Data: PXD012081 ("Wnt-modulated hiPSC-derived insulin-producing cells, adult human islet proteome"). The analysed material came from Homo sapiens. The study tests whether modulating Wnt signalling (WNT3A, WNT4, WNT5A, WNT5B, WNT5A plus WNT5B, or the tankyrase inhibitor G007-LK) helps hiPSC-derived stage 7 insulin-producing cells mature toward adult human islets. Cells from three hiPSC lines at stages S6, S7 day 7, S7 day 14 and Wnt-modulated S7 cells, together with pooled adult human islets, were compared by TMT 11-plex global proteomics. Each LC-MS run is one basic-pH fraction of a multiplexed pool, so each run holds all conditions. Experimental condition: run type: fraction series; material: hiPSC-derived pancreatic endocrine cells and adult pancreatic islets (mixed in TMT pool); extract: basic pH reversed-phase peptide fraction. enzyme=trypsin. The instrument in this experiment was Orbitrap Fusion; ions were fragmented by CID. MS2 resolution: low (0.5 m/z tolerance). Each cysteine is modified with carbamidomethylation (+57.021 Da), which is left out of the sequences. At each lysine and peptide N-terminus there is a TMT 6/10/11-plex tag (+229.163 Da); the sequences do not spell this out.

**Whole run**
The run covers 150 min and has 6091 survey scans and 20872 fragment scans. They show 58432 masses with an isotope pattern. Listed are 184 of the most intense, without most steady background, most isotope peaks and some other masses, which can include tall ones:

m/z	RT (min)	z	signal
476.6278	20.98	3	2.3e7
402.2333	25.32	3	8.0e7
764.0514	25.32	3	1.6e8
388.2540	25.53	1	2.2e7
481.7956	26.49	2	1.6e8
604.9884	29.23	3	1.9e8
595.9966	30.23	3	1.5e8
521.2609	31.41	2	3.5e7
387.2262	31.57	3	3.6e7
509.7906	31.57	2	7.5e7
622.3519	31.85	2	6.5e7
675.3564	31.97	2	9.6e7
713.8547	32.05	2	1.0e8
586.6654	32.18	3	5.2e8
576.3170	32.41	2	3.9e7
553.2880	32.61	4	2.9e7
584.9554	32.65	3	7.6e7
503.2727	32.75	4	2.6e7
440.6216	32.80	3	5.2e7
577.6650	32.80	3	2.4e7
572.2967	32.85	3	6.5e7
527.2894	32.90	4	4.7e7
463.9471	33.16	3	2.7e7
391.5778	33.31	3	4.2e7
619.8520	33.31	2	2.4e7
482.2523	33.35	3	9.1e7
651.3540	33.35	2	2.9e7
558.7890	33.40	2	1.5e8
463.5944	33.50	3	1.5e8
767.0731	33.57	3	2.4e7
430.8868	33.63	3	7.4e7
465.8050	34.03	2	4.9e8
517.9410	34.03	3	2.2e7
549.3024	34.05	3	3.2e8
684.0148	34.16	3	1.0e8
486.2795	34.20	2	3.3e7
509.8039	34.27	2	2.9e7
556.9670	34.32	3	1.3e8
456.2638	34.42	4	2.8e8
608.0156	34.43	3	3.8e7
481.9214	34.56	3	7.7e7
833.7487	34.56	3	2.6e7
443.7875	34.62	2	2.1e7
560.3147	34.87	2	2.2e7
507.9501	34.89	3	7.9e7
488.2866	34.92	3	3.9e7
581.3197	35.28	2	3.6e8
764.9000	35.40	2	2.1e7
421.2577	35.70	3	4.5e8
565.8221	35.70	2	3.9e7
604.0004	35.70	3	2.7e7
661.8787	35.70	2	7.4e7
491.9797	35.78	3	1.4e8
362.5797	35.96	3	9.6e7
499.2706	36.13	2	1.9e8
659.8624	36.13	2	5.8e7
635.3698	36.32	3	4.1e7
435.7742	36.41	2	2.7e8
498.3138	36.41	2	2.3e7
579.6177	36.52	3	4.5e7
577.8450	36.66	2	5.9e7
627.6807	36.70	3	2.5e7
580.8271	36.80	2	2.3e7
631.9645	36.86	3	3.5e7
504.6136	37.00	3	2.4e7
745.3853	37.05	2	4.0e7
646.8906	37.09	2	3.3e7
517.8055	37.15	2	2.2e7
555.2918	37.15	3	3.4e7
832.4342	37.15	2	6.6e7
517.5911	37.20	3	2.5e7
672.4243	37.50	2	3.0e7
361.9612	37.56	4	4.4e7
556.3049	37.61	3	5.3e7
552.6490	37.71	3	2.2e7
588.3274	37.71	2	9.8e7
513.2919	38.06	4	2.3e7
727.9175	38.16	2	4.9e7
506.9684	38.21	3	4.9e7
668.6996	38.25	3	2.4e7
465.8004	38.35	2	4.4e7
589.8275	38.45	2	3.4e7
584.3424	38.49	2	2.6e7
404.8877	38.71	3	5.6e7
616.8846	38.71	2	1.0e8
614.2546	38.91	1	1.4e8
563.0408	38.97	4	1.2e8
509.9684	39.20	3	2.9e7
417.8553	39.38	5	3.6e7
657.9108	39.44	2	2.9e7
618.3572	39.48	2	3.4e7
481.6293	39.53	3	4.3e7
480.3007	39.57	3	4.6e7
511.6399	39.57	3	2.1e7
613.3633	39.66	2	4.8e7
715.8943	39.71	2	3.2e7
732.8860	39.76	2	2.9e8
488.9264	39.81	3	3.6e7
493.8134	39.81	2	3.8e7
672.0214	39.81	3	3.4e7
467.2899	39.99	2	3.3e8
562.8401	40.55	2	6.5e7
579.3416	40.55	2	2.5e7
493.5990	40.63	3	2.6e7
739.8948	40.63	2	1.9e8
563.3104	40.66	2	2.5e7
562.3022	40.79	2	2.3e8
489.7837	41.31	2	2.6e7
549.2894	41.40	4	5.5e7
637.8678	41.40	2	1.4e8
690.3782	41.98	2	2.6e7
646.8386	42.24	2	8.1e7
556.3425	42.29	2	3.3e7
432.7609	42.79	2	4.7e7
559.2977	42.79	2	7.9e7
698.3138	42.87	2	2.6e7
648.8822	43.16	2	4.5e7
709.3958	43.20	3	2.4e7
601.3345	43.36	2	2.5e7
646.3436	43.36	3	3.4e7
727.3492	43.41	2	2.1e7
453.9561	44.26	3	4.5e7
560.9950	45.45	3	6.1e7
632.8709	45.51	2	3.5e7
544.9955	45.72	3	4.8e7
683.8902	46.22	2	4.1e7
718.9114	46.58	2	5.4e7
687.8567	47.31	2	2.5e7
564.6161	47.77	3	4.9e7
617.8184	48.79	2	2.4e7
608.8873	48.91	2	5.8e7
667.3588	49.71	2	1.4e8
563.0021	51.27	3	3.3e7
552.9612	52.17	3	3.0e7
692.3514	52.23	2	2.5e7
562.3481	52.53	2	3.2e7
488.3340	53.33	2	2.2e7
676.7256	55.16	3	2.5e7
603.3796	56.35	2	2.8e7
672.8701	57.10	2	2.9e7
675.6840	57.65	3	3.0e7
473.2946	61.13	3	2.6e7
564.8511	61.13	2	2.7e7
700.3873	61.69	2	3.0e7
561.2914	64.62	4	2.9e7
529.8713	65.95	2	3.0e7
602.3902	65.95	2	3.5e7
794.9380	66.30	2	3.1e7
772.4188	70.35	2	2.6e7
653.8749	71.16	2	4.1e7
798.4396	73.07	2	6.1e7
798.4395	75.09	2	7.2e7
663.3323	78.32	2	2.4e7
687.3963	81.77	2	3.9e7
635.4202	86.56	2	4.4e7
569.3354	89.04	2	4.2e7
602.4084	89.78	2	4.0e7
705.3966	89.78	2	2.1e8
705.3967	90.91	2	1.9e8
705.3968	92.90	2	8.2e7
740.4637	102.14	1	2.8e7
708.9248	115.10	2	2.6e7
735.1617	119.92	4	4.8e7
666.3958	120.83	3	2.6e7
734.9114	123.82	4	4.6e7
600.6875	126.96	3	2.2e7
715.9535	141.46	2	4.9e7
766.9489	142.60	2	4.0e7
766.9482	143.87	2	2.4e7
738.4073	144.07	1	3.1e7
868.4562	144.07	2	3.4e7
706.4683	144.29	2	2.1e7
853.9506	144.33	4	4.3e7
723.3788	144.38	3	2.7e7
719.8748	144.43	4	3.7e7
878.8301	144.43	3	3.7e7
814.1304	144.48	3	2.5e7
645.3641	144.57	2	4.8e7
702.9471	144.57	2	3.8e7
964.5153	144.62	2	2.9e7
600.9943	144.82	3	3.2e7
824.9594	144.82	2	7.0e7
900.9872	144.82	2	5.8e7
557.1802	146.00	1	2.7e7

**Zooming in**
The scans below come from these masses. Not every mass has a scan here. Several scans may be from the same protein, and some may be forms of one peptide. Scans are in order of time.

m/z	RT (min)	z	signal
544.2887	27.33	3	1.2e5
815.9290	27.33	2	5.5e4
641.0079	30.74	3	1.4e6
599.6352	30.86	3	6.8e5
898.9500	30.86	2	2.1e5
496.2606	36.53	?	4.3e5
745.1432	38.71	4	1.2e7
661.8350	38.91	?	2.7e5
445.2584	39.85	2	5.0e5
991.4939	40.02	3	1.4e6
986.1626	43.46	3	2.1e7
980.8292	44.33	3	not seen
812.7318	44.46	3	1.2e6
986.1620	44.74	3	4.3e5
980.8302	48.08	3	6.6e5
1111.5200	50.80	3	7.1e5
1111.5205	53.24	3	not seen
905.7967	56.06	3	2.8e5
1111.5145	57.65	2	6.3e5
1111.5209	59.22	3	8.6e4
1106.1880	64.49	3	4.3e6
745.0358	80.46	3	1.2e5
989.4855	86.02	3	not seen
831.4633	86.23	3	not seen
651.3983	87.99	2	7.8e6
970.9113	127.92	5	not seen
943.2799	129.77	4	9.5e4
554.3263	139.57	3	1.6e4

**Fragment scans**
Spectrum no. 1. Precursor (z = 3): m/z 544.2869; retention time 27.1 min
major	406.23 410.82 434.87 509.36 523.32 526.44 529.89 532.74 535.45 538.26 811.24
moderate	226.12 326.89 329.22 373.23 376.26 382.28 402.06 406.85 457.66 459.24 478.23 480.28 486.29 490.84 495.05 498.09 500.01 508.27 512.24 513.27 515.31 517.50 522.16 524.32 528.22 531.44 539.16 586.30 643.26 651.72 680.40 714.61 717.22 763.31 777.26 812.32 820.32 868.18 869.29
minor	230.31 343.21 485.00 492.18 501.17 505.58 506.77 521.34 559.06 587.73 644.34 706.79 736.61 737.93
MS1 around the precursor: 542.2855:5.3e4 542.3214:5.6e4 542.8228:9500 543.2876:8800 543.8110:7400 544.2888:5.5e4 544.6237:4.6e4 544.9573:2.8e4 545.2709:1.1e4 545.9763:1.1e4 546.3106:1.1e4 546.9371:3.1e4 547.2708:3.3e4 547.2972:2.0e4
Likeliest peptide: GPPGPQGPAGEQGPR
Match probability: 99%
Lower-ranked matches: none close
Source protein: Collagen alpha-1(II) chain (COL2A1, P02458)
Peak identities:
y3: 329.22
b6^2+: 382.28
y8^2+: 406.23
b7^2+: 410.82
y9^2+: 434.87
b8^2+: 459.24
b9^2+: 495.05
b10^2+: 523.32
y5: 586.30
b11^2+: 587.73
y6: 643.26
y6 13C: 644.34
b12^2+: 651.72
b13^2+: 680.40
b6: 763.31
y8: 811.24
y8 13C: 812.32
b7: 820.32
y9: 868.18
y9 13C: 869.29

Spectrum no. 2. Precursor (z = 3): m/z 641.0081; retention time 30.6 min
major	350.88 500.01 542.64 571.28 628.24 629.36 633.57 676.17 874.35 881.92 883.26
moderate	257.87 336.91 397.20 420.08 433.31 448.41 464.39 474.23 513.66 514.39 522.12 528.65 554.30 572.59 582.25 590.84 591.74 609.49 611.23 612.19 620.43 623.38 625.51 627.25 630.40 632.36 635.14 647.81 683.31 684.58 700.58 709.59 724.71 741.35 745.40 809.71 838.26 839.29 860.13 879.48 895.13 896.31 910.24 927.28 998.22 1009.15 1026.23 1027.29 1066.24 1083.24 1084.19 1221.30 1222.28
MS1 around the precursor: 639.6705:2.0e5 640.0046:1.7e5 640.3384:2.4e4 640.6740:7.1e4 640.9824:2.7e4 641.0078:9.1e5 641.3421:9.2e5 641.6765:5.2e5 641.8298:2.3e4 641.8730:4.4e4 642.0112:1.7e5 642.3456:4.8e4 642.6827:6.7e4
Likeliest peptide: GARGEP[Oxidation]GGVGPIGPP[Oxidation]GER
Match probability: 65%
Lower-ranked matches: another sequence or form 35%
Source protein: Collagen alpha-1(II) chain (COL2A1, P02458), if the peptide is right
Peak identities:
b3^2+: 257.87
b5^2+: 350.88
y9^2+: 448.41
b8^2+: 464.39
y4: 474.23
b9^2+: 513.66
y16^3+: 522.12
b10^2+: 542.64
b4-NH3 or y5-NH3: 554.30
y5 or b4: 571.28
b11^2+: 590.84
y13^2+ or y6-NH3: 611.23
y6: 628.24
parent-H2O^3+: 635.14
b12^2+: 647.81
b13^2+ or y14^2+: 676.17
b5-NH3: 683.31
b14^2+: 724.71
y7: 741.35
b16^2+: 809.71
y8: 838.26
y8 13C: 839.29
b17^2+: 874.35
b8: 927.28

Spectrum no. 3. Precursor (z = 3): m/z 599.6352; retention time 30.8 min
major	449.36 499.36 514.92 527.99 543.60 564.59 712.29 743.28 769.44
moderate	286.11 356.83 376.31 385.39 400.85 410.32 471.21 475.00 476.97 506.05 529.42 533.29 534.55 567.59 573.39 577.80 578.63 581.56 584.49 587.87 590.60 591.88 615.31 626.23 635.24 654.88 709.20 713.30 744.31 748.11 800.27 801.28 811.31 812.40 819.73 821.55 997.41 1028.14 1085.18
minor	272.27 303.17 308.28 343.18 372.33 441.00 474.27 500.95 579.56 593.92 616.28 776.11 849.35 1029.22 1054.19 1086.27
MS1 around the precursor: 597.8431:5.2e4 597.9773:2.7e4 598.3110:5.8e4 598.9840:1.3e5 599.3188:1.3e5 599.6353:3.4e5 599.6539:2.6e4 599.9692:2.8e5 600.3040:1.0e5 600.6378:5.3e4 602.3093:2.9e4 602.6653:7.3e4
Likeliest peptide: GEAGAQGPMGPSGPAGAR
Match probability: 99%
Lower-ranked matches: none close
Source protein: Collagen alpha-1(II) chain (COL2A1, P02458)
Peak identities:
y3-NH3: 286.11
y3: 303.17
y8^2+: 356.83
y9^2+: 385.39
b7^2+: 400.85
b8^2+: 449.36
y5: 471.21
y11^2+: 499.36
b9^2+: 514.92
y12^2+ or y6: 527.99
b10^2+: 543.60
y7 or b5: 615.31
b12^2+: 635.24
b13-H2O^2+: 654.88
y8: 712.29
y8 13C: 713.30
b6: 743.28
b6 13C: 744.31
y9: 769.44
b7: 800.27
b7 13C: 801.28
y11: 997.41

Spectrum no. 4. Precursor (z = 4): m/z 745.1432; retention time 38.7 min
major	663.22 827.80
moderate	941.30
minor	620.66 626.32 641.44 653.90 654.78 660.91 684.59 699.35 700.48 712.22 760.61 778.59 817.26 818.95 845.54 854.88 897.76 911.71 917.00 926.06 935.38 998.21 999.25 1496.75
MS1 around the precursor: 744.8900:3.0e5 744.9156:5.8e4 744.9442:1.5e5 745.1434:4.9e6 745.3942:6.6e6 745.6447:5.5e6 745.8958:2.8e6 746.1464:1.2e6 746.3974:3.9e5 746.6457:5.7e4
Likeliest peptide: GPSGLAGP[Oxidation]KGANGDP[Oxidation]GRP[Oxidation]GEP[Oxidation]GLP[Oxidation]GAR
Match probability: 65%
Lower-ranked matches: another sequence or form 35%
Source protein: Collagen alpha-1(II) chain (COL2A1, P02458), if the peptide is right
Peak identities:
b9^2+: 620.66
b17^3+: 660.91
y13^2+: 663.22
y7: 699.35
y7 13C: 700.48
b6: 712.22
b14^2+: 827.80
b23^3+: 854.88
b26^3+: 935.38
y15: 1496.75

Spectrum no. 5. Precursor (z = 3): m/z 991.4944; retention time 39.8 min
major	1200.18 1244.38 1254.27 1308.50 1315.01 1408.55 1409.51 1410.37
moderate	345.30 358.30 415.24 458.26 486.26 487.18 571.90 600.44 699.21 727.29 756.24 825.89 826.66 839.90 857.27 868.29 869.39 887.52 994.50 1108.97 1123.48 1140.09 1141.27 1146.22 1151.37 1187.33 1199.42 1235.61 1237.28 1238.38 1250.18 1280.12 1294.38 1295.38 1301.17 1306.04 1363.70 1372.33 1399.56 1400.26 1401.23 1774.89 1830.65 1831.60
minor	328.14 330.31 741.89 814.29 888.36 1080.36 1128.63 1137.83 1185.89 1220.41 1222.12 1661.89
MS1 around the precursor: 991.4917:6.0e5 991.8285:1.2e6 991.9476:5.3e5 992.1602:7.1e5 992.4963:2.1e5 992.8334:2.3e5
Likeliest peptide: QGAP[Oxidation]GASGDRGP[Oxidation]P[Oxidation]GPVGPP[Oxidation]GLTGPAGEP[Oxidation]GR
Match probability: 60%
Lower-ranked matches: QGAP[Oxidation]GASGDRGPP[Oxidation]GP[Oxidation]VGPP[Oxidation]GLTGPAGEP[Oxidation]GR 10%; another sequence or form 30%
Localization is not certain.
Source protein: Collagen alpha-1(II) chain (COL2A1, P02458), if the peptide is right
Peak identities, taking the likeliest candidate:
y3-NH3: 328.14
a1: 330.31
y3: 345.30
b1: 358.30
b2: 415.24
a3: 458.26
b3: 486.26
b3 13C: 487.18
b10^2+: 571.90
b11^2+: 600.44
y7: 699.21
b6: 727.29
b14^2+: 741.89
y8: 756.24
b7: 814.29
b16^2+: 839.90
y9: 857.27
b17^2+: 868.29
y19^2+: 887.52
y21^2+: 994.50
y23^2+: 1080.36
b22^2+: 1108.97
y24^2+ or y12-NH3: 1123.48
b23-H2O^2+: 1128.63
b23^2+: 1137.83
b11: 1199.42
y27^2+: 1244.38
b26^2+: 1250.18
y14 or b12-H2O: 1294.38
b27-H2O^2+ or b27-NH3^2+: 1306.04
y29^2+: 1308.50
b27^2+: 1315.01
b29^2+: 1399.56
b13-NH3: 1408.55
b16-NH3: 1661.89

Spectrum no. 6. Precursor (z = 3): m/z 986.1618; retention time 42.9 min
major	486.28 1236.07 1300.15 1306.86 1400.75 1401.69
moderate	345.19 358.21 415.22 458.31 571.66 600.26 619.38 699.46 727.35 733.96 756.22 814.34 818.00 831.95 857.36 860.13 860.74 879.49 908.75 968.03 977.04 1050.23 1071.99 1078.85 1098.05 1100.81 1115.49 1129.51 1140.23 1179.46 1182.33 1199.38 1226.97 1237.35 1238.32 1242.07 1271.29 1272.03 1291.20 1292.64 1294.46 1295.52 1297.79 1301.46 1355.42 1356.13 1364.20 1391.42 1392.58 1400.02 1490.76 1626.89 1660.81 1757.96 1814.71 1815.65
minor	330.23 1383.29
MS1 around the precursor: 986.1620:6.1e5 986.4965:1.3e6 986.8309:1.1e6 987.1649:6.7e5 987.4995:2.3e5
Likeliest peptide: QGAP[Oxidation]GASGDRGPP[Oxidation]GPVGPP[Oxidation]GLTGPAGEP[Oxidation]GR
Match probability: 65%
Lower-ranked matches: another sequence or form 35%
Source protein: Collagen alpha-1(II) chain (COL2A1, P02458), if the peptide is right
Peak identities:
a1: 330.23
y3: 345.19
b1: 358.21
b2: 415.22
a3: 458.31
b3: 486.28
b10^2+: 571.66
b11^2+: 600.26
y13^2+: 619.38
y7 or a6: 699.46
b6: 727.35
b14^2+: 733.96
y8: 756.22
b7: 814.34
b16^2+: 831.95
y9: 857.36
y19^2+: 879.49
b18^2+: 908.75
y21-H2O^2+: 977.04
y23^2+: 1071.99
b22^2+: 1100.81
y24^2+: 1115.49
b23^2+: 1129.51
y26^2+: 1179.46
y27-H2O^2+: 1226.97
y27^2+: 1236.07
b26^2+: 1242.07
y29-H2O^2+: 1291.20
b27-H2O^2+: 1297.79
y29^2+: 1300.15
b27^2+: 1306.86
b29^2+: 1391.42
b13-NH3: 1392.58
y16: 1490.76
y18: 1660.81
y19: 1757.96

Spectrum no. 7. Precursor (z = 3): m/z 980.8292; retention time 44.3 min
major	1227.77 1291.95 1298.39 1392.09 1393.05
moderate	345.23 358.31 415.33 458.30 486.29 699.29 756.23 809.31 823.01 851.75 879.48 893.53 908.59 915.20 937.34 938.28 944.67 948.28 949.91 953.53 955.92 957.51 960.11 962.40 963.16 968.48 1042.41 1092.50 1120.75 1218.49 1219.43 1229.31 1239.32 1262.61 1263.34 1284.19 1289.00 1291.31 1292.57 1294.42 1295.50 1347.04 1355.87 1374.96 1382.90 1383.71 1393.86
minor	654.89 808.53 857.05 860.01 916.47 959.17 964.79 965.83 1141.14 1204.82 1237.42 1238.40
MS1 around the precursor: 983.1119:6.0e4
Likeliest peptide: unknown

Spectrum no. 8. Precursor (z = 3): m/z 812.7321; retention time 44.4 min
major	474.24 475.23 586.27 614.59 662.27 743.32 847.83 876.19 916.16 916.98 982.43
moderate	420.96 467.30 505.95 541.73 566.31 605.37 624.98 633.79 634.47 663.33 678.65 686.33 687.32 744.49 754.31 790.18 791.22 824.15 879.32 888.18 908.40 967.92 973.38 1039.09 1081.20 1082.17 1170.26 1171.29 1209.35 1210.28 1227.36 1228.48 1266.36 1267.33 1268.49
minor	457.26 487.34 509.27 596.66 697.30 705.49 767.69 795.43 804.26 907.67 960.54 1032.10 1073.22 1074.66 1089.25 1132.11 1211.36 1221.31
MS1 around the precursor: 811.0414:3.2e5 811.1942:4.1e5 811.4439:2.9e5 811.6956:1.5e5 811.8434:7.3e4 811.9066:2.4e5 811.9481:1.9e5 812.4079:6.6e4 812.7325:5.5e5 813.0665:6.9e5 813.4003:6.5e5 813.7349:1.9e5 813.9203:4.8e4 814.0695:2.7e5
Likeliest peptide: GASGP[Oxidation]AGPP[Oxidation]GAQGPP[Oxidation]GLQGMP[Oxidation]GER
Match probability: 65%
Lower-ranked matches: another sequence or form 35%
Source protein: Collagen alpha-1(II) chain (COL2A1, P02458), if the peptide is right
Peak identities:
y4: 474.24
y4 13C: 475.23
y12^2+: 614.59
b13^2+: 633.79
y6: 662.27
y6 13C: 663.33
y13^2+: 678.65
b6: 686.33
b6 13C: 687.32
b7: 743.32
b7 13C: 744.49
y7: 790.18
b17^2+: 824.15
y17^2+: 847.83
y18^2+: 876.19
b18^2+: 888.18
b19^2+: 916.16
y9: 960.54
y20^2+: 967.92
b20^2+ or a10: 982.43
y10: 1073.22
b11: 1081.20
b11 13C: 1082.17
y11: 1170.26
y11 13C: 1171.29
b12: 1209.35
b12 13C: 1210.28
y12: 1227.36
b13: 1266.36
b13 13C: 1267.33

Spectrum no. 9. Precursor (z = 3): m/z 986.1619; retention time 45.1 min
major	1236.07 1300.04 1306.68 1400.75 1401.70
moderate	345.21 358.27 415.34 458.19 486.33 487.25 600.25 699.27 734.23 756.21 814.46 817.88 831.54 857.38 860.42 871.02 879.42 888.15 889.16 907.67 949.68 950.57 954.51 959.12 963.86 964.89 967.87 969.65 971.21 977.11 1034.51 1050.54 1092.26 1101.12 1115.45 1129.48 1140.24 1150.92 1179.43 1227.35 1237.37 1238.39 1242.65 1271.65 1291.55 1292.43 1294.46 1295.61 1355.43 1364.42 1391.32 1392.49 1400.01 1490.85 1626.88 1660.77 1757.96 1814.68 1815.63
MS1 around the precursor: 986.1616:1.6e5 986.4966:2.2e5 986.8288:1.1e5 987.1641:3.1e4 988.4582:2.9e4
Likeliest peptide: QGAP[Oxidation]GASGDRGPP[Oxidation]GPVGPP[Oxidation]GLTGPAGEP[Oxidation]GR
Match probability: 65%
Lower-ranked matches: QGAP[Oxidation]GASGDRGP[Oxidation]PGPVGPP[Oxidation]GLTGPAGEP[Oxidation]GR 5%; another sequence or form 30%
Localization is not certain.
Source protein: Collagen alpha-1(II) chain (COL2A1, P02458), if the peptide is right
Peak identities, taking the likeliest candidate:
y3: 345.21
b1: 358.27
b2: 415.34
a3: 458.19
b3: 486.33
b3 13C: 487.25
b11^2+: 600.25
y7: 699.27
b14^2+: 734.23
y8: 756.21
b7: 814.46
y9: 857.38
b17^2+: 860.42
y19^2+: 879.42
y21-H2O^2+: 977.11
y22-H2O^2+: 1034.51
b21^2+: 1050.54
b22-H2O^2+: 1092.26
b22^2+: 1101.12
y24^2+: 1115.45
b23^2+: 1129.48
y25^2+: 1150.92
y26^2+: 1179.43
y27-H2O^2+: 1227.35
y27^2+: 1236.07
y28^2+: 1271.65
y14: 1294.46
y14 13C: 1295.61
y29^2+: 1300.04
b27^2+: 1306.68
y16: 1490.85
y18: 1660.77
y19: 1757.96
y20: 1814.68
y20 13C: 1815.63

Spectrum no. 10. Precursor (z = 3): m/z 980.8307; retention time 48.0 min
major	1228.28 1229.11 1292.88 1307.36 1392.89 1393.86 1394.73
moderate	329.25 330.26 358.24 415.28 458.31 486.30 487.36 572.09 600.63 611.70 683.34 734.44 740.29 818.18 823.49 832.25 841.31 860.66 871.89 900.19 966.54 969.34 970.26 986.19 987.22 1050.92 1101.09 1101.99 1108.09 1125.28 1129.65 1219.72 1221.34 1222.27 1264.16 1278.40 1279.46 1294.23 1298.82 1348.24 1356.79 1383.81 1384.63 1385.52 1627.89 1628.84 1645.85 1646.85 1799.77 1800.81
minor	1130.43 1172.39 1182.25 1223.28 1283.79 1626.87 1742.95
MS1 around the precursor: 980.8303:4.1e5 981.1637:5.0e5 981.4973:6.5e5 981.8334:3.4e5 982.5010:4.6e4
Likeliest peptide: QGAP[Oxidation]GASGDRGPP[Oxidation]GPVGPP[Oxidation]GLTGPAGEPGR
Match probability: 60%
Lower-ranked matches: QGAP[Oxidation]GASGDRGPP[Oxidation]GPVGP[Oxidation]PGLTGPAGEPGR 5%; another sequence or form 35%
Localization is not certain.
Source protein: Collagen alpha-1(II) chain (COL2A1, P02458), if the peptide is right
Peak identities, taking the likeliest candidate:
y3: 329.25
b1: 358.24
b2: 415.28
y4: 458.31
b3: 486.30
b3 13C: 487.36
b10^2+: 572.09
b11^2+: 600.63
y7: 683.34
y8: 740.29
b16^2+: 832.25
y9: 841.31
b17^2+: 860.66
y19^2+: 871.89
b21^2+: 1050.92
b22^2+: 1101.09
b23^2+: 1129.65
y27^2+: 1228.28
b29^2+: 1383.81
y18-H2O: 1626.87
y18-NH3: 1627.89
y18-NH3 13C: 1628.84
b16-NH3: 1645.85
b16-NH3 13C: 1646.85

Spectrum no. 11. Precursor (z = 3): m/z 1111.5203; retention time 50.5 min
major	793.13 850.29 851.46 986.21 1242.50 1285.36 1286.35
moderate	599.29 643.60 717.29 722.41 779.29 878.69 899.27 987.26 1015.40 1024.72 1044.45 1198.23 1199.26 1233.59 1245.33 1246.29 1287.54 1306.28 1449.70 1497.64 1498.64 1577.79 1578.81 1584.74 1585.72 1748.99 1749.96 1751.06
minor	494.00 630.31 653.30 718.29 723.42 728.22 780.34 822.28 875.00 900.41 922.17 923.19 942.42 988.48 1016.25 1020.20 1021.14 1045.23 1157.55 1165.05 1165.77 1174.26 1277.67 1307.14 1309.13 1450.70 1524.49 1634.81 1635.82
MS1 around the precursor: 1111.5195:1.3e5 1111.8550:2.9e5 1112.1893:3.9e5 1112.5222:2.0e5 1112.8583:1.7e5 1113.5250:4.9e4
Likeliest peptide: GPP[Oxidation]GPAGAP[Oxidation]GPQGFQGNP[Oxidation]GEP[Oxidation]GEP[Oxidation]GVSGPM[Oxidation]GPR
Match probability: 20%
Lower-ranked matches: GPP[Oxidation]GPAGAP[Oxidation]GPQGFQGNP[Oxidation]GEP[Oxidation]GEP[Oxidation]GVSGP[Oxidation]MGPR 10%; GPP[Oxidation]GPAGAP[Oxidation]GPQGFQGNP[Oxidation]GEP[Oxidation]GEP[Oxidation]GVSGPMGP[Oxidation]R 10%; another sequence or form 60%
Localization is not certain.
Source protein: Collagen alpha-1(II) chain (COL2A1, P02458), if the peptide is right
Peak identities, taking the likeliest candidate:
y6: 630.31
y13^2+: 643.60
y7: 717.29
y7 13C: 718.29
b6: 722.41
b6 13C: 723.42
b7: 779.29
b7 13C: 780.34
y16^2+: 793.13
b8 or y17^2+: 850.29
b17^2+: 875.00
y18^2+: 878.69
y19^2+: 942.42
y10: 986.21
y10 13C: 987.26
y21^2+: 1044.45
b23-H2O^2+: 1165.05
y25^2+: 1242.50
b12: 1245.33
b12 13C: 1246.29
y26^2+: 1277.67
y13: 1285.36
y13 13C: 1286.35
y27^2+: 1306.28
b14: 1449.70
b14 13C: 1450.70
b15: 1577.79
b15 13C: 1578.81
y16: 1584.74
y16 13C: 1585.72
b16: 1634.81
b16 13C: 1635.82
b17: 1748.99
b17 13C: 1749.96

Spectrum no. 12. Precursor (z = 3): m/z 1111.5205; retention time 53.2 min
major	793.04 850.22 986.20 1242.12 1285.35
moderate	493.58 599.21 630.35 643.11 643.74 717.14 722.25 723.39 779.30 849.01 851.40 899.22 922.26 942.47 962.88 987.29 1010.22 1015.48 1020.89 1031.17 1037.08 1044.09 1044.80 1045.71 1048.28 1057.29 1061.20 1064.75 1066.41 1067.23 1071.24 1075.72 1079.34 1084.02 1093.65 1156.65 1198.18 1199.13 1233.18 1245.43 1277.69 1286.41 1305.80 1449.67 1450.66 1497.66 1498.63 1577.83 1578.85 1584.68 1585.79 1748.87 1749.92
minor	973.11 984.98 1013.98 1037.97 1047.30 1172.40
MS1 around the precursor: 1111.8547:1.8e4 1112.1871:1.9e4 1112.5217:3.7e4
Likeliest peptide: GPP[Oxidation]GPAGAP[Oxidation]GPQGFQGNP[Oxidation]GEP[Oxidation]GEP[Oxidation]GVSGPM[Oxidation]GPR
Match probability: 30%
Lower-ranked matches: another sequence or form 70%
Source protein: Collagen alpha-1(II) chain (COL2A1, P02458), if the peptide is right
Peak identities:
y10^2+: 493.58
y6: 630.35
y13^2+: 643.11
y7: 717.14
b6: 722.25
b7: 779.30
y16^2+: 793.04
b8 or y17^2+: 850.22
y19^2+: 942.47
y10: 986.20
y10 13C: 987.29
b20-H2O^2+: 1015.48
y21^2+: 1044.80
y12: 1172.40
y25^2+: 1242.12
b12: 1245.43
y26^2+: 1277.69
y13: 1285.35
y13 13C: 1286.41
b14: 1449.67
b14 13C: 1450.66
b15: 1577.83
b15 13C: 1578.85
y16: 1584.68
y16 13C: 1585.79
b17: 1748.87
b17 13C: 1749.92

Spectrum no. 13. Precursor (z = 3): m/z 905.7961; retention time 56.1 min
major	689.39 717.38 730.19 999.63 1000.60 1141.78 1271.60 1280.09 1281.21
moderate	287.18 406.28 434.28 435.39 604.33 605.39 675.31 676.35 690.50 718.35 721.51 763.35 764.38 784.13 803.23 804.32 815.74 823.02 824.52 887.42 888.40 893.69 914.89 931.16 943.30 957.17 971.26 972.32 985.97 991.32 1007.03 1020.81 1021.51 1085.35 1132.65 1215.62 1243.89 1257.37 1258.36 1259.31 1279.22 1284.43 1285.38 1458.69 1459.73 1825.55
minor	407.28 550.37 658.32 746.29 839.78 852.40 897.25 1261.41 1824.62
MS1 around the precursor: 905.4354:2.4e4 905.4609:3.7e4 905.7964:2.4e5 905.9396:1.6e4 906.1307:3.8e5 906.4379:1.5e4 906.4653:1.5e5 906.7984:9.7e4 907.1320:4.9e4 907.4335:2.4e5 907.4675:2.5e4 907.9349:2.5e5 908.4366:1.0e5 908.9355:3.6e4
Likeliest peptide: GFP[Oxidation]GLP[Oxidation]GPSGEP[Oxidation]GKQGAP[Oxidation]GASGDR
Match probability: 70%
Lower-ranked matches: another sequence or form 30%
Source protein: Collagen alpha-1(II) chain (COL2A1, P02458), if the peptide is right
Peak identities:
b1: 287.18
a2: 406.28
b2 or y4: 434.28
b4: 604.33
b4 13C: 605.39
y7-NH3: 658.32
y7: 675.31
y7 13C: 676.35
a5: 689.39
b5: 717.38
b5 13C: 718.35
y13^2+: 730.19
y8: 746.29
y9: 803.23
y9 13C: 804.32
y15^2+: 823.02
b7: 887.42
y17^2+: 914.89
b15^2+: 957.17
b16^2+: 985.97
y19^2+: 999.63
b17^2+: 1021.51
y21^2+: 1085.35
b20-H2O^2+ or y22-H2O^2+: 1132.65
b20^2+ or y22^2+: 1141.78
b23^2+: 1271.60
y13: 1458.69
y13 13C: 1459.73

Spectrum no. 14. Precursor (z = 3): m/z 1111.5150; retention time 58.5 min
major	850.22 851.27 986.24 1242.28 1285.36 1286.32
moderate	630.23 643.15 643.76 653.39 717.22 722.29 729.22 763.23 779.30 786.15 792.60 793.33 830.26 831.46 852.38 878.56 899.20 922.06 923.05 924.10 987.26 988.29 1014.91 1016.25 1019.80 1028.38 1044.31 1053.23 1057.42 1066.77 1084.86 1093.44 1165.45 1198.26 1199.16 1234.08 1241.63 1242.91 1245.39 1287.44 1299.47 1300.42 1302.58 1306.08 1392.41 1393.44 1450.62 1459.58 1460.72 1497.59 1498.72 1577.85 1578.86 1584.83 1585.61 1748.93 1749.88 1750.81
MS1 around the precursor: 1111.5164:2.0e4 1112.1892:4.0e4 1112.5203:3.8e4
Likeliest peptide: GPP[Oxidation]GPAGAP[Oxidation]GPQGFQGNP[Oxidation]GEP[Oxidation]GEP[Oxidation]GVSGPM[Oxidation]GPR
Match probability: 15%
Lower-ranked matches: GPP[Oxidation]GPAGAP[Oxidation]GPQGFQGNP[Oxidation]GEP[Oxidation]GEP[Oxidation]GVSGP[Oxidation]MGPR 10%; GPP[Oxidation]GPAGAP[Oxidation]GPQGFQGNP[Oxidation]GEP[Oxidation]GEP[Oxidation]GVSGPMGP[Oxidation]R 10%; another sequence or form 65%
Localization is not certain.
Source protein: Collagen alpha-1(II) chain (COL2A1, P02458), if the peptide is right
Peak identities, taking the likeliest candidate:
y6: 630.23
y13^2+: 643.15
y7: 717.22
b6: 722.29
b7: 779.30
y16^2+: 793.33
b8 or y17^2+: 850.22
y18^2+: 878.56
y10: 986.24
y10 13C: 987.26
y20^2+: 1016.25
y21^2+: 1044.31
y25^2+: 1242.28
b12: 1245.39
y13: 1285.36
y13 13C: 1286.32
b26-H2O^2+: 1299.47
b13: 1302.58
y27^2+: 1306.08
b15: 1577.85
b15 13C: 1578.86

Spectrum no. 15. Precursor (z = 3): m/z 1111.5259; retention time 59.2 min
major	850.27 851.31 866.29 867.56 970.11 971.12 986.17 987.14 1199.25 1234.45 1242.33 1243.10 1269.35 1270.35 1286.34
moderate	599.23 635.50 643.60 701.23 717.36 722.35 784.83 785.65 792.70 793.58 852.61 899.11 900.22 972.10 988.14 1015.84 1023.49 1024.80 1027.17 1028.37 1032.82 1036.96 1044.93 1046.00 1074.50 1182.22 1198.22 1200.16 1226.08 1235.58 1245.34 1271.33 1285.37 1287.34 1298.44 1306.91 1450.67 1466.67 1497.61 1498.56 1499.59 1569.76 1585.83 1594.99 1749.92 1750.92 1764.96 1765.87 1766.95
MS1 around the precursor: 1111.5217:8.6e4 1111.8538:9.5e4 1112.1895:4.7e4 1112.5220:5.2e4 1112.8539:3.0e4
Likeliest peptide: not identified

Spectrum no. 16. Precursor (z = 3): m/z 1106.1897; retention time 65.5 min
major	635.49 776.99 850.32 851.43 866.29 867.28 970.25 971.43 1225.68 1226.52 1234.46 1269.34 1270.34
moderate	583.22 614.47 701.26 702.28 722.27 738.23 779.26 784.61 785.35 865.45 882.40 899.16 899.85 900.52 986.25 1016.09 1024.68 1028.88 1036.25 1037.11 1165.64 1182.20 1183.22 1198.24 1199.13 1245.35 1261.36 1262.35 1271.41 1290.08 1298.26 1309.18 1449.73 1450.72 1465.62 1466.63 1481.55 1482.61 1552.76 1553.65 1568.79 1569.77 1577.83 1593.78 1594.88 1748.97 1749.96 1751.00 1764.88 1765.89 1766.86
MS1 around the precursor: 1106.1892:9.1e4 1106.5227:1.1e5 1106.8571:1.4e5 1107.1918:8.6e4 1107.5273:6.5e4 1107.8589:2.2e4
Likeliest peptide: GPP[Oxidation]GPAGAP[Oxidation]GPQGFQGNP[Oxidation]GEP[Oxidation]GEP[Oxidation]GVSGPMGPR
Match probability: 15%
Lower-ranked matches: GP[Oxidation]P[Oxidation]GPAGAP[Oxidation]GPQGFQGNPGEP[Oxidation]GEP[Oxidation]GVSGPMGPR 10%; GPP[Oxidation]GP[Oxidation]AGAP[Oxidation]GPQGFQGNPGEP[Oxidation]GEP[Oxidation]GVSGPMGPR 10%; GPP[Oxidation]GPAGAP[Oxidation]GP[Oxidation]QGFQGNPGEP[Oxidation]GEP[Oxidation]GVSGPMGPR 5%; another sequence or form 60%
Localization is not certain.
Source protein: Collagen alpha-1(II) chain (COL2A1, P02458), if the peptide is right
Peak identities, taking the likeliest candidate:
y13^2+: 635.49
y7: 701.26
y7 13C: 702.28
b6: 722.27
b7: 779.26
y16^2+: 785.35
b8: 850.32
b8 13C: 851.43
y10: 970.25
y10 13C: 971.43
b20^2+: 1024.68
y21^2+: 1036.25
y25^2+: 1234.46
b12: 1245.35
y13 or y26^2+: 1269.34
y27^2+: 1298.26
b14: 1449.73
b14 13C: 1450.72
y16: 1568.79
y16 13C: 1569.77
b15: 1577.83
b17: 1748.97
b17 13C: 1749.96

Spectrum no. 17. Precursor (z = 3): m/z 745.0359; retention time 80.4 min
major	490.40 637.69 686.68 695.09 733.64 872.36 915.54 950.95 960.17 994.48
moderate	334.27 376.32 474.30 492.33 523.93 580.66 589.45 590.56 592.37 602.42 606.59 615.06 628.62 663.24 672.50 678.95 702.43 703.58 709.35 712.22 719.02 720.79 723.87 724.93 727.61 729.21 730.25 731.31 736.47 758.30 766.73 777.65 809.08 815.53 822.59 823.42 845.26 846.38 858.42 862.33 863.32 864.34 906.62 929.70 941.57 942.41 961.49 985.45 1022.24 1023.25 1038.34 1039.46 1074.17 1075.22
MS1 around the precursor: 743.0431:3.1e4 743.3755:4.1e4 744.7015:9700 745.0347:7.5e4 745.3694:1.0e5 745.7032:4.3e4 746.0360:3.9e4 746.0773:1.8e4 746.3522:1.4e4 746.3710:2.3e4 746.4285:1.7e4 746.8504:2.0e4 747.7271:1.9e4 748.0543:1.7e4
Likeliest peptide: ICLNDDGGHCCLVNK
Match probability: 99%
Lower-ranked matches: none close
Source protein: Semaphorin-3F (SEMA3F, Q13275)
Peak identities:
y2: 490.40
y9^2+: 637.69
b10^2+: 686.68
y10^2+: 695.09
y4: 702.43
b4-H2O: 712.22
b5: 845.26
b5 13C: 846.38
y5: 862.33
b13^2+: 872.36
b6: 960.17
y6: 1022.24
y6 13C: 1023.25

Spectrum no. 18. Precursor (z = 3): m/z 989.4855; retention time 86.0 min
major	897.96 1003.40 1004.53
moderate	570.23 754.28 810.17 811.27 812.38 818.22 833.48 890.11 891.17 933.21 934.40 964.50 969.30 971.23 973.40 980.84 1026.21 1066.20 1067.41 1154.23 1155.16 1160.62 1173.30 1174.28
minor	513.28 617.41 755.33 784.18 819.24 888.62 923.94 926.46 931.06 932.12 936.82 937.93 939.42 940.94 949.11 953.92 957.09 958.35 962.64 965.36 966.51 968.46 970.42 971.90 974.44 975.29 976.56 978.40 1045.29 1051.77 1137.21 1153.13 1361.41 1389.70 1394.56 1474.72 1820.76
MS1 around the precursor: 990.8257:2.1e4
Likeliest peptide: GFTGLQGLP[Oxidation]GP[Oxidation]P[Oxidation]GPSGDQGASGP[Oxidation]AGPSGPR
Match probability: 25%
Lower-ranked matches: GFTGLQGLP[Oxidation]GPP[Oxidation]GP[Oxidation]SGDQGASGP[Oxidation]AGPSGPR 10%; another sequence or form 65%
Localization is not certain.
Source protein: Collagen alpha-1(II) chain (COL2A1, P02458), if the peptide is right
Peak identities, taking the likeliest candidate:
y5: 513.28
y6: 570.23
y8: 754.28
y8 13C: 755.33
y18^2+: 784.18
y9: 811.27
y9 13C: 812.38
b6: 833.48
b7: 890.11
y11: 969.30
y11 13C: 970.42
y22-H2O^2+: 973.40
b8: 1003.40
b8 13C: 1004.53
y24^2+: 1067.41
y13: 1154.23
y13 13C: 1155.16
b10: 1173.30
b10 13C: 1174.28

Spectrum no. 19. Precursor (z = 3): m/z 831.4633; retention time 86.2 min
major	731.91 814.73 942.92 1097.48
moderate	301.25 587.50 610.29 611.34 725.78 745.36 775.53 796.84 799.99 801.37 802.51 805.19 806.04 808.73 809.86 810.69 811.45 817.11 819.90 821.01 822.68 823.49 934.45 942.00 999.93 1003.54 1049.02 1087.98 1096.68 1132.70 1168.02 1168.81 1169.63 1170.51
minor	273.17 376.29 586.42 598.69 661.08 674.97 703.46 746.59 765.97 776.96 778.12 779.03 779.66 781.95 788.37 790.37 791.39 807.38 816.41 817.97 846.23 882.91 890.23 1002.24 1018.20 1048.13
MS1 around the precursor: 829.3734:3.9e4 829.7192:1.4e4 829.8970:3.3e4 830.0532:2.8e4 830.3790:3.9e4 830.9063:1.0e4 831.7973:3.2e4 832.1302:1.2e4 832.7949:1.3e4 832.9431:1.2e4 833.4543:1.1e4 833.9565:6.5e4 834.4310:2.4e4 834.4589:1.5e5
Likeliest peptide: APPDGMSGPRPVVLSGPSGAGK
Match probability: 35%
Lower-ranked matches: another sequence or form 65%
Source protein: Isoform 2 of Guanylate kinase (GUK1, Q16774-2) (or a close relative), if the peptide is right
Peak identities:
a1: 273.17
b1: 301.25
y1: 376.29
b4: 610.29
y6: 745.36
y7: 802.51
b15^2+: 846.23
y18^2+: 942.00
y20^2+: 1048.13
y21^2+: 1096.68

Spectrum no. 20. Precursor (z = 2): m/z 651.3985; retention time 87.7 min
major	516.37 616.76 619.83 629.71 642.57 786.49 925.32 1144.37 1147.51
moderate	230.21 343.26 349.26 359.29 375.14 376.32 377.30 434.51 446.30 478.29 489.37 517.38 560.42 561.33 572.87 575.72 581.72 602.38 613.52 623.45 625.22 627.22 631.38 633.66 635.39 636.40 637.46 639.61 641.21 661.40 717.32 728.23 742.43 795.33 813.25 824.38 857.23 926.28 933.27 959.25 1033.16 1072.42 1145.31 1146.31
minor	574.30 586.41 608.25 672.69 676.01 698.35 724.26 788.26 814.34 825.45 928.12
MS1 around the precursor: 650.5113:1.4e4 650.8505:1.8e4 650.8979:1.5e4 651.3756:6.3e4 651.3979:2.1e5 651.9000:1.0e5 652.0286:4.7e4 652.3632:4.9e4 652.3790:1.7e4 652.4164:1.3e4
Likeliest peptide: FTYTALK
Match probability: 99%
Lower-ranked matches: none close
Source protein: Collagen alpha-1(II) chain (COL2A1, P02458)
Peak identities:
a1: 349.26
y1-NH3: 359.29
y1: 376.32
b2: 478.29
y2: 489.37
y3: 560.42
a3: 613.52
b3-H2O: 623.45
b3: 641.21
parent-H2O^2+: 642.57
y4: 661.40
b4-H2O: 724.26
b4: 742.43
b5-H2O: 795.33
b5: 813.25
b5 13C: 814.34
y5: 824.38
y5 13C: 825.45
y6: 925.32

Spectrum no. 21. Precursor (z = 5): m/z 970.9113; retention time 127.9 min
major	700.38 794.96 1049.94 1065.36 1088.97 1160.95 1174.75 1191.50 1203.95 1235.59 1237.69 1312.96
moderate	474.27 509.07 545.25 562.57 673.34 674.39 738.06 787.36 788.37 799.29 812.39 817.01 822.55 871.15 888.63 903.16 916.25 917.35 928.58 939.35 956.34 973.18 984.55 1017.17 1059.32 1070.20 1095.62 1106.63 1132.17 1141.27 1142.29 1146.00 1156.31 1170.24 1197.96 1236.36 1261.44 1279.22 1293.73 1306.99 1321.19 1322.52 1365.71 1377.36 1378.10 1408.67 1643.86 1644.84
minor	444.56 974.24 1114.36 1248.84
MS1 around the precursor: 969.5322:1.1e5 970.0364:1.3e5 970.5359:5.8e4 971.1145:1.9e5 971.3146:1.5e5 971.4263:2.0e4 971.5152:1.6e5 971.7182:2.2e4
Likeliest peptide: DEAQNEGPATESEAPLKEDGLLPKPLSSGGEEEEKPR
Match probability: 99%
Lower-ranked matches: none close
Source protein: Cell cycle and apoptosis regulator protein 2 (CCAR2, Q8N163)
Peak identities:
b2: 474.27
b3: 545.25
b4: 673.34
b4 13C: 674.39
b5: 787.36
b5 13C: 788.37
y13^2+: 822.55
b6: 916.25
b6 13C: 917.35
b7-NH3: 956.34
b7: 973.18
y15^2+: 1049.94
y23^3+: 1065.36
b8 or b24^3+: 1070.20
y24^3+: 1088.97
b9: 1141.27
b9 13C: 1142.29
y26^3+: 1160.95
y18^2+: 1191.50
y27^3+: 1203.95
b19^2+: 1235.59
y28^3+: 1237.69
y19^2+: 1248.84
y20^2+: 1312.96
b22^2+: 1377.36

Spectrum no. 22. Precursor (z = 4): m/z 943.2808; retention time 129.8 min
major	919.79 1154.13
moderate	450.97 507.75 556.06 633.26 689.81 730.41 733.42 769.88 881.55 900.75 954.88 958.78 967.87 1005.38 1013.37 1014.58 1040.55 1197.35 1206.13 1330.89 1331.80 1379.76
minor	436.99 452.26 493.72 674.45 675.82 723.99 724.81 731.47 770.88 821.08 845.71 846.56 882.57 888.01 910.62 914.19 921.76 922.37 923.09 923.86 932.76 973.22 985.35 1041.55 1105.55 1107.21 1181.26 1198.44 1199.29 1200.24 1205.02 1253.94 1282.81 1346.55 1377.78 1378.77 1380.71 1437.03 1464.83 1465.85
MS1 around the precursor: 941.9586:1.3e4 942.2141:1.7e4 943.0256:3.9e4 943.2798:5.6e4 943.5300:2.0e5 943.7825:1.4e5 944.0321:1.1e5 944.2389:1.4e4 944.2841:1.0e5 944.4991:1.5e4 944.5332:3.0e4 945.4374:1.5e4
Likeliest peptide: SKPELPPGLSPEATAPVTPSRPEGGEPGLSK
Match probability: 99%
Lower-ranked matches: none close
Source protein: Partner of Y14 and mago (PYM1, Q9BRP8)
Peak identities:
b4^2+: 450.97
b5^2+: 507.75
y4: 633.26
b2: 674.45
b9^2+: 689.81
y5: 730.41
y5 13C: 731.47
b10^2+: 733.42
y26^3+: 919.79
y17^2+: 954.88
y18^2+: 1005.38
b5: 1013.37
b26^3+: 1014.58
y22^2+: 1197.35
y25^2+: 1330.89
b9: 1377.78
b10: 1464.83
b10 13C: 1465.85

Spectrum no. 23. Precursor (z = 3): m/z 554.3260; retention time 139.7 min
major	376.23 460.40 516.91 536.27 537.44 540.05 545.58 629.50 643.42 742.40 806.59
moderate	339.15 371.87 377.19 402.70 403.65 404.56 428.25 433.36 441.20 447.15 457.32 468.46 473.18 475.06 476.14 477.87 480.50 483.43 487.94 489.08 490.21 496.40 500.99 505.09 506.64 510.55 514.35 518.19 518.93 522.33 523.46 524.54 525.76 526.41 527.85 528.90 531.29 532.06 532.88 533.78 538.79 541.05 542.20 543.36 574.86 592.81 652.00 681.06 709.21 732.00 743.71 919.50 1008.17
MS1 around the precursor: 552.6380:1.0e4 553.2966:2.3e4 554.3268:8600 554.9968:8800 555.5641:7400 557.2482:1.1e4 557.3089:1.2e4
Likeliest peptide: DNSYPLVLGPK
Match probability: 95%
Lower-ranked matches: none close
Source protein: Protein SHMOOSE (C0HM83)
Peak identities:
y5^2+: 371.87
y1: 376.23
y1 13C: 377.19
b5^2+: 403.65
y6^2+: 428.25
b2-H2O: 441.20
b6^2+: 460.40
y2: 473.18
y4: 643.42
y5: 742.40
b6: 919.50

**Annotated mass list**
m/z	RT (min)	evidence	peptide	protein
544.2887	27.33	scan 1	GPPGPQGPAGEQGPR	COL2A1
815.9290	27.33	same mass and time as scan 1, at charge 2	GPPGPQGPAGEQGPR	COL2A1
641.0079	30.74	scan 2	GARGEP[Oxidation]GGVGPIGPP[Oxidation]GER (uncertain)	COL2A1, if the peptide is right
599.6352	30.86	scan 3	GEAGAQGPMGPSGPAGAR	COL2A1
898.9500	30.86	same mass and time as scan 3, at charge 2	GEAGAQGPMGPSGPAGAR	COL2A1
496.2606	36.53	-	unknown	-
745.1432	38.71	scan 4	GPSGLAGP[Oxidation]KGANGDP[Oxidation]GRP[Oxidation]GEP[Oxidation]GLP[Oxidation]GAR (uncertain)	COL2A1, if the peptide is right
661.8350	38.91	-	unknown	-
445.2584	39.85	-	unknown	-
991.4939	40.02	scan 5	QGAP[Oxidation]GASGDRGP[Oxidation]P[Oxidation]GPVGPP[Oxidation]GLTGPAGEP[Oxidation]GR (uncertain)	COL2A1, if the peptide is right
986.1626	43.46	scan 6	QGAP[Oxidation]GASGDRGPP[Oxidation]GPVGPP[Oxidation]GLTGPAGEP[Oxidation]GR (uncertain)	COL2A1, if the peptide is right
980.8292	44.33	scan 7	unknown	-
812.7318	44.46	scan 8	GASGP[Oxidation]AGPP[Oxidation]GAQGPP[Oxidation]GLQGMP[Oxidation]GER (uncertain)	COL2A1, if the peptide is right
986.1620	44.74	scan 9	QGAP[Oxidation]GASGDRGPP[Oxidation]GPVGPP[Oxidation]GLTGPAGEP[Oxidation]GR (uncertain)	COL2A1, if the peptide is right
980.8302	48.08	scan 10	QGAP[Oxidation]GASGDRGPP[Oxidation]GPVGPP[Oxidation]GLTGPAGEPGR (uncertain)	COL2A1, if the peptide is right
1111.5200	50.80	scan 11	GPP[Oxidation]GPAGAP[Oxidation]GPQGFQGNP[Oxidation]GEP[Oxidation]GEP[Oxidation]GVSGPM[Oxidation]GPR (only a guess)	COL2A1, if the peptide is right
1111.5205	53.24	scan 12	GPP[Oxidation]GPAGAP[Oxidation]GPQGFQGNP[Oxidation]GEP[Oxidation]GEP[Oxidation]GVSGPM[Oxidation]GPR (only a guess)	COL2A1, if the peptide is right
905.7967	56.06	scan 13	GFP[Oxidation]GLP[Oxidation]GPSGEP[Oxidation]GKQGAP[Oxidation]GASGDR (uncertain)	COL2A1, if the peptide is right
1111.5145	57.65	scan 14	GPP[Oxidation]GPAGAP[Oxidation]GPQGFQGNP[Oxidation]GEP[Oxidation]GEP[Oxidation]GVSGPM[Oxidation]GPR (only a guess)	COL2A1, if the peptide is right
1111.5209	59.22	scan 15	unknown	-
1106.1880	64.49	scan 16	GPP[Oxidation]GPAGAP[Oxidation]GPQGFQGNP[Oxidation]GEP[Oxidation]GEP[Oxidation]GVSGPMGPR (only a guess)	COL2A1, if the peptide is right
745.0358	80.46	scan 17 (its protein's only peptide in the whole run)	ICLNDDGGHCCLVNK	SEMA3F (rests on one peptide)
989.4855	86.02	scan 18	GFTGLQGLP[Oxidation]GP[Oxidation]P[Oxidation]GPSGDQGASGP[Oxidation]AGPSGPR (only a guess)	COL2A1, if the peptide is right
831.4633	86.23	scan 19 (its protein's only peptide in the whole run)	APPDGMSGPRPVVLSGPSGAGK (only a guess)	GUK1 (or a close relative), if the peptide is right (rests on one peptide)
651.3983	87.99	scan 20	FTYTALK	COL2A1
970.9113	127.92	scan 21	DEAQNEGPATESEAPLKEDGLLPKPLSSGGEEEEKPR	CCAR2
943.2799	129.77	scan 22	SKPELPPGLSPEATAPVTPSRPEGGEPGLSK	PYM1
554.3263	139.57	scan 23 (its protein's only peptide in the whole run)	DNSYPLVLGPK	Protein SHMOOSE (C0HM83) (rests on one peptide)

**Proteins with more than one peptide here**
- Scans 1, 3 and 20: 3 peptides of Collagen alpha-1(II) chain (COL2A1, P02458). These scans cover residues 120-134, 1089-1106 and 1429-1435 of its 1487 residues. Scans 2, 4, 5, 6, 8, 9, 10, 11, 12, 13, 14, 16 and 18 may belong here too.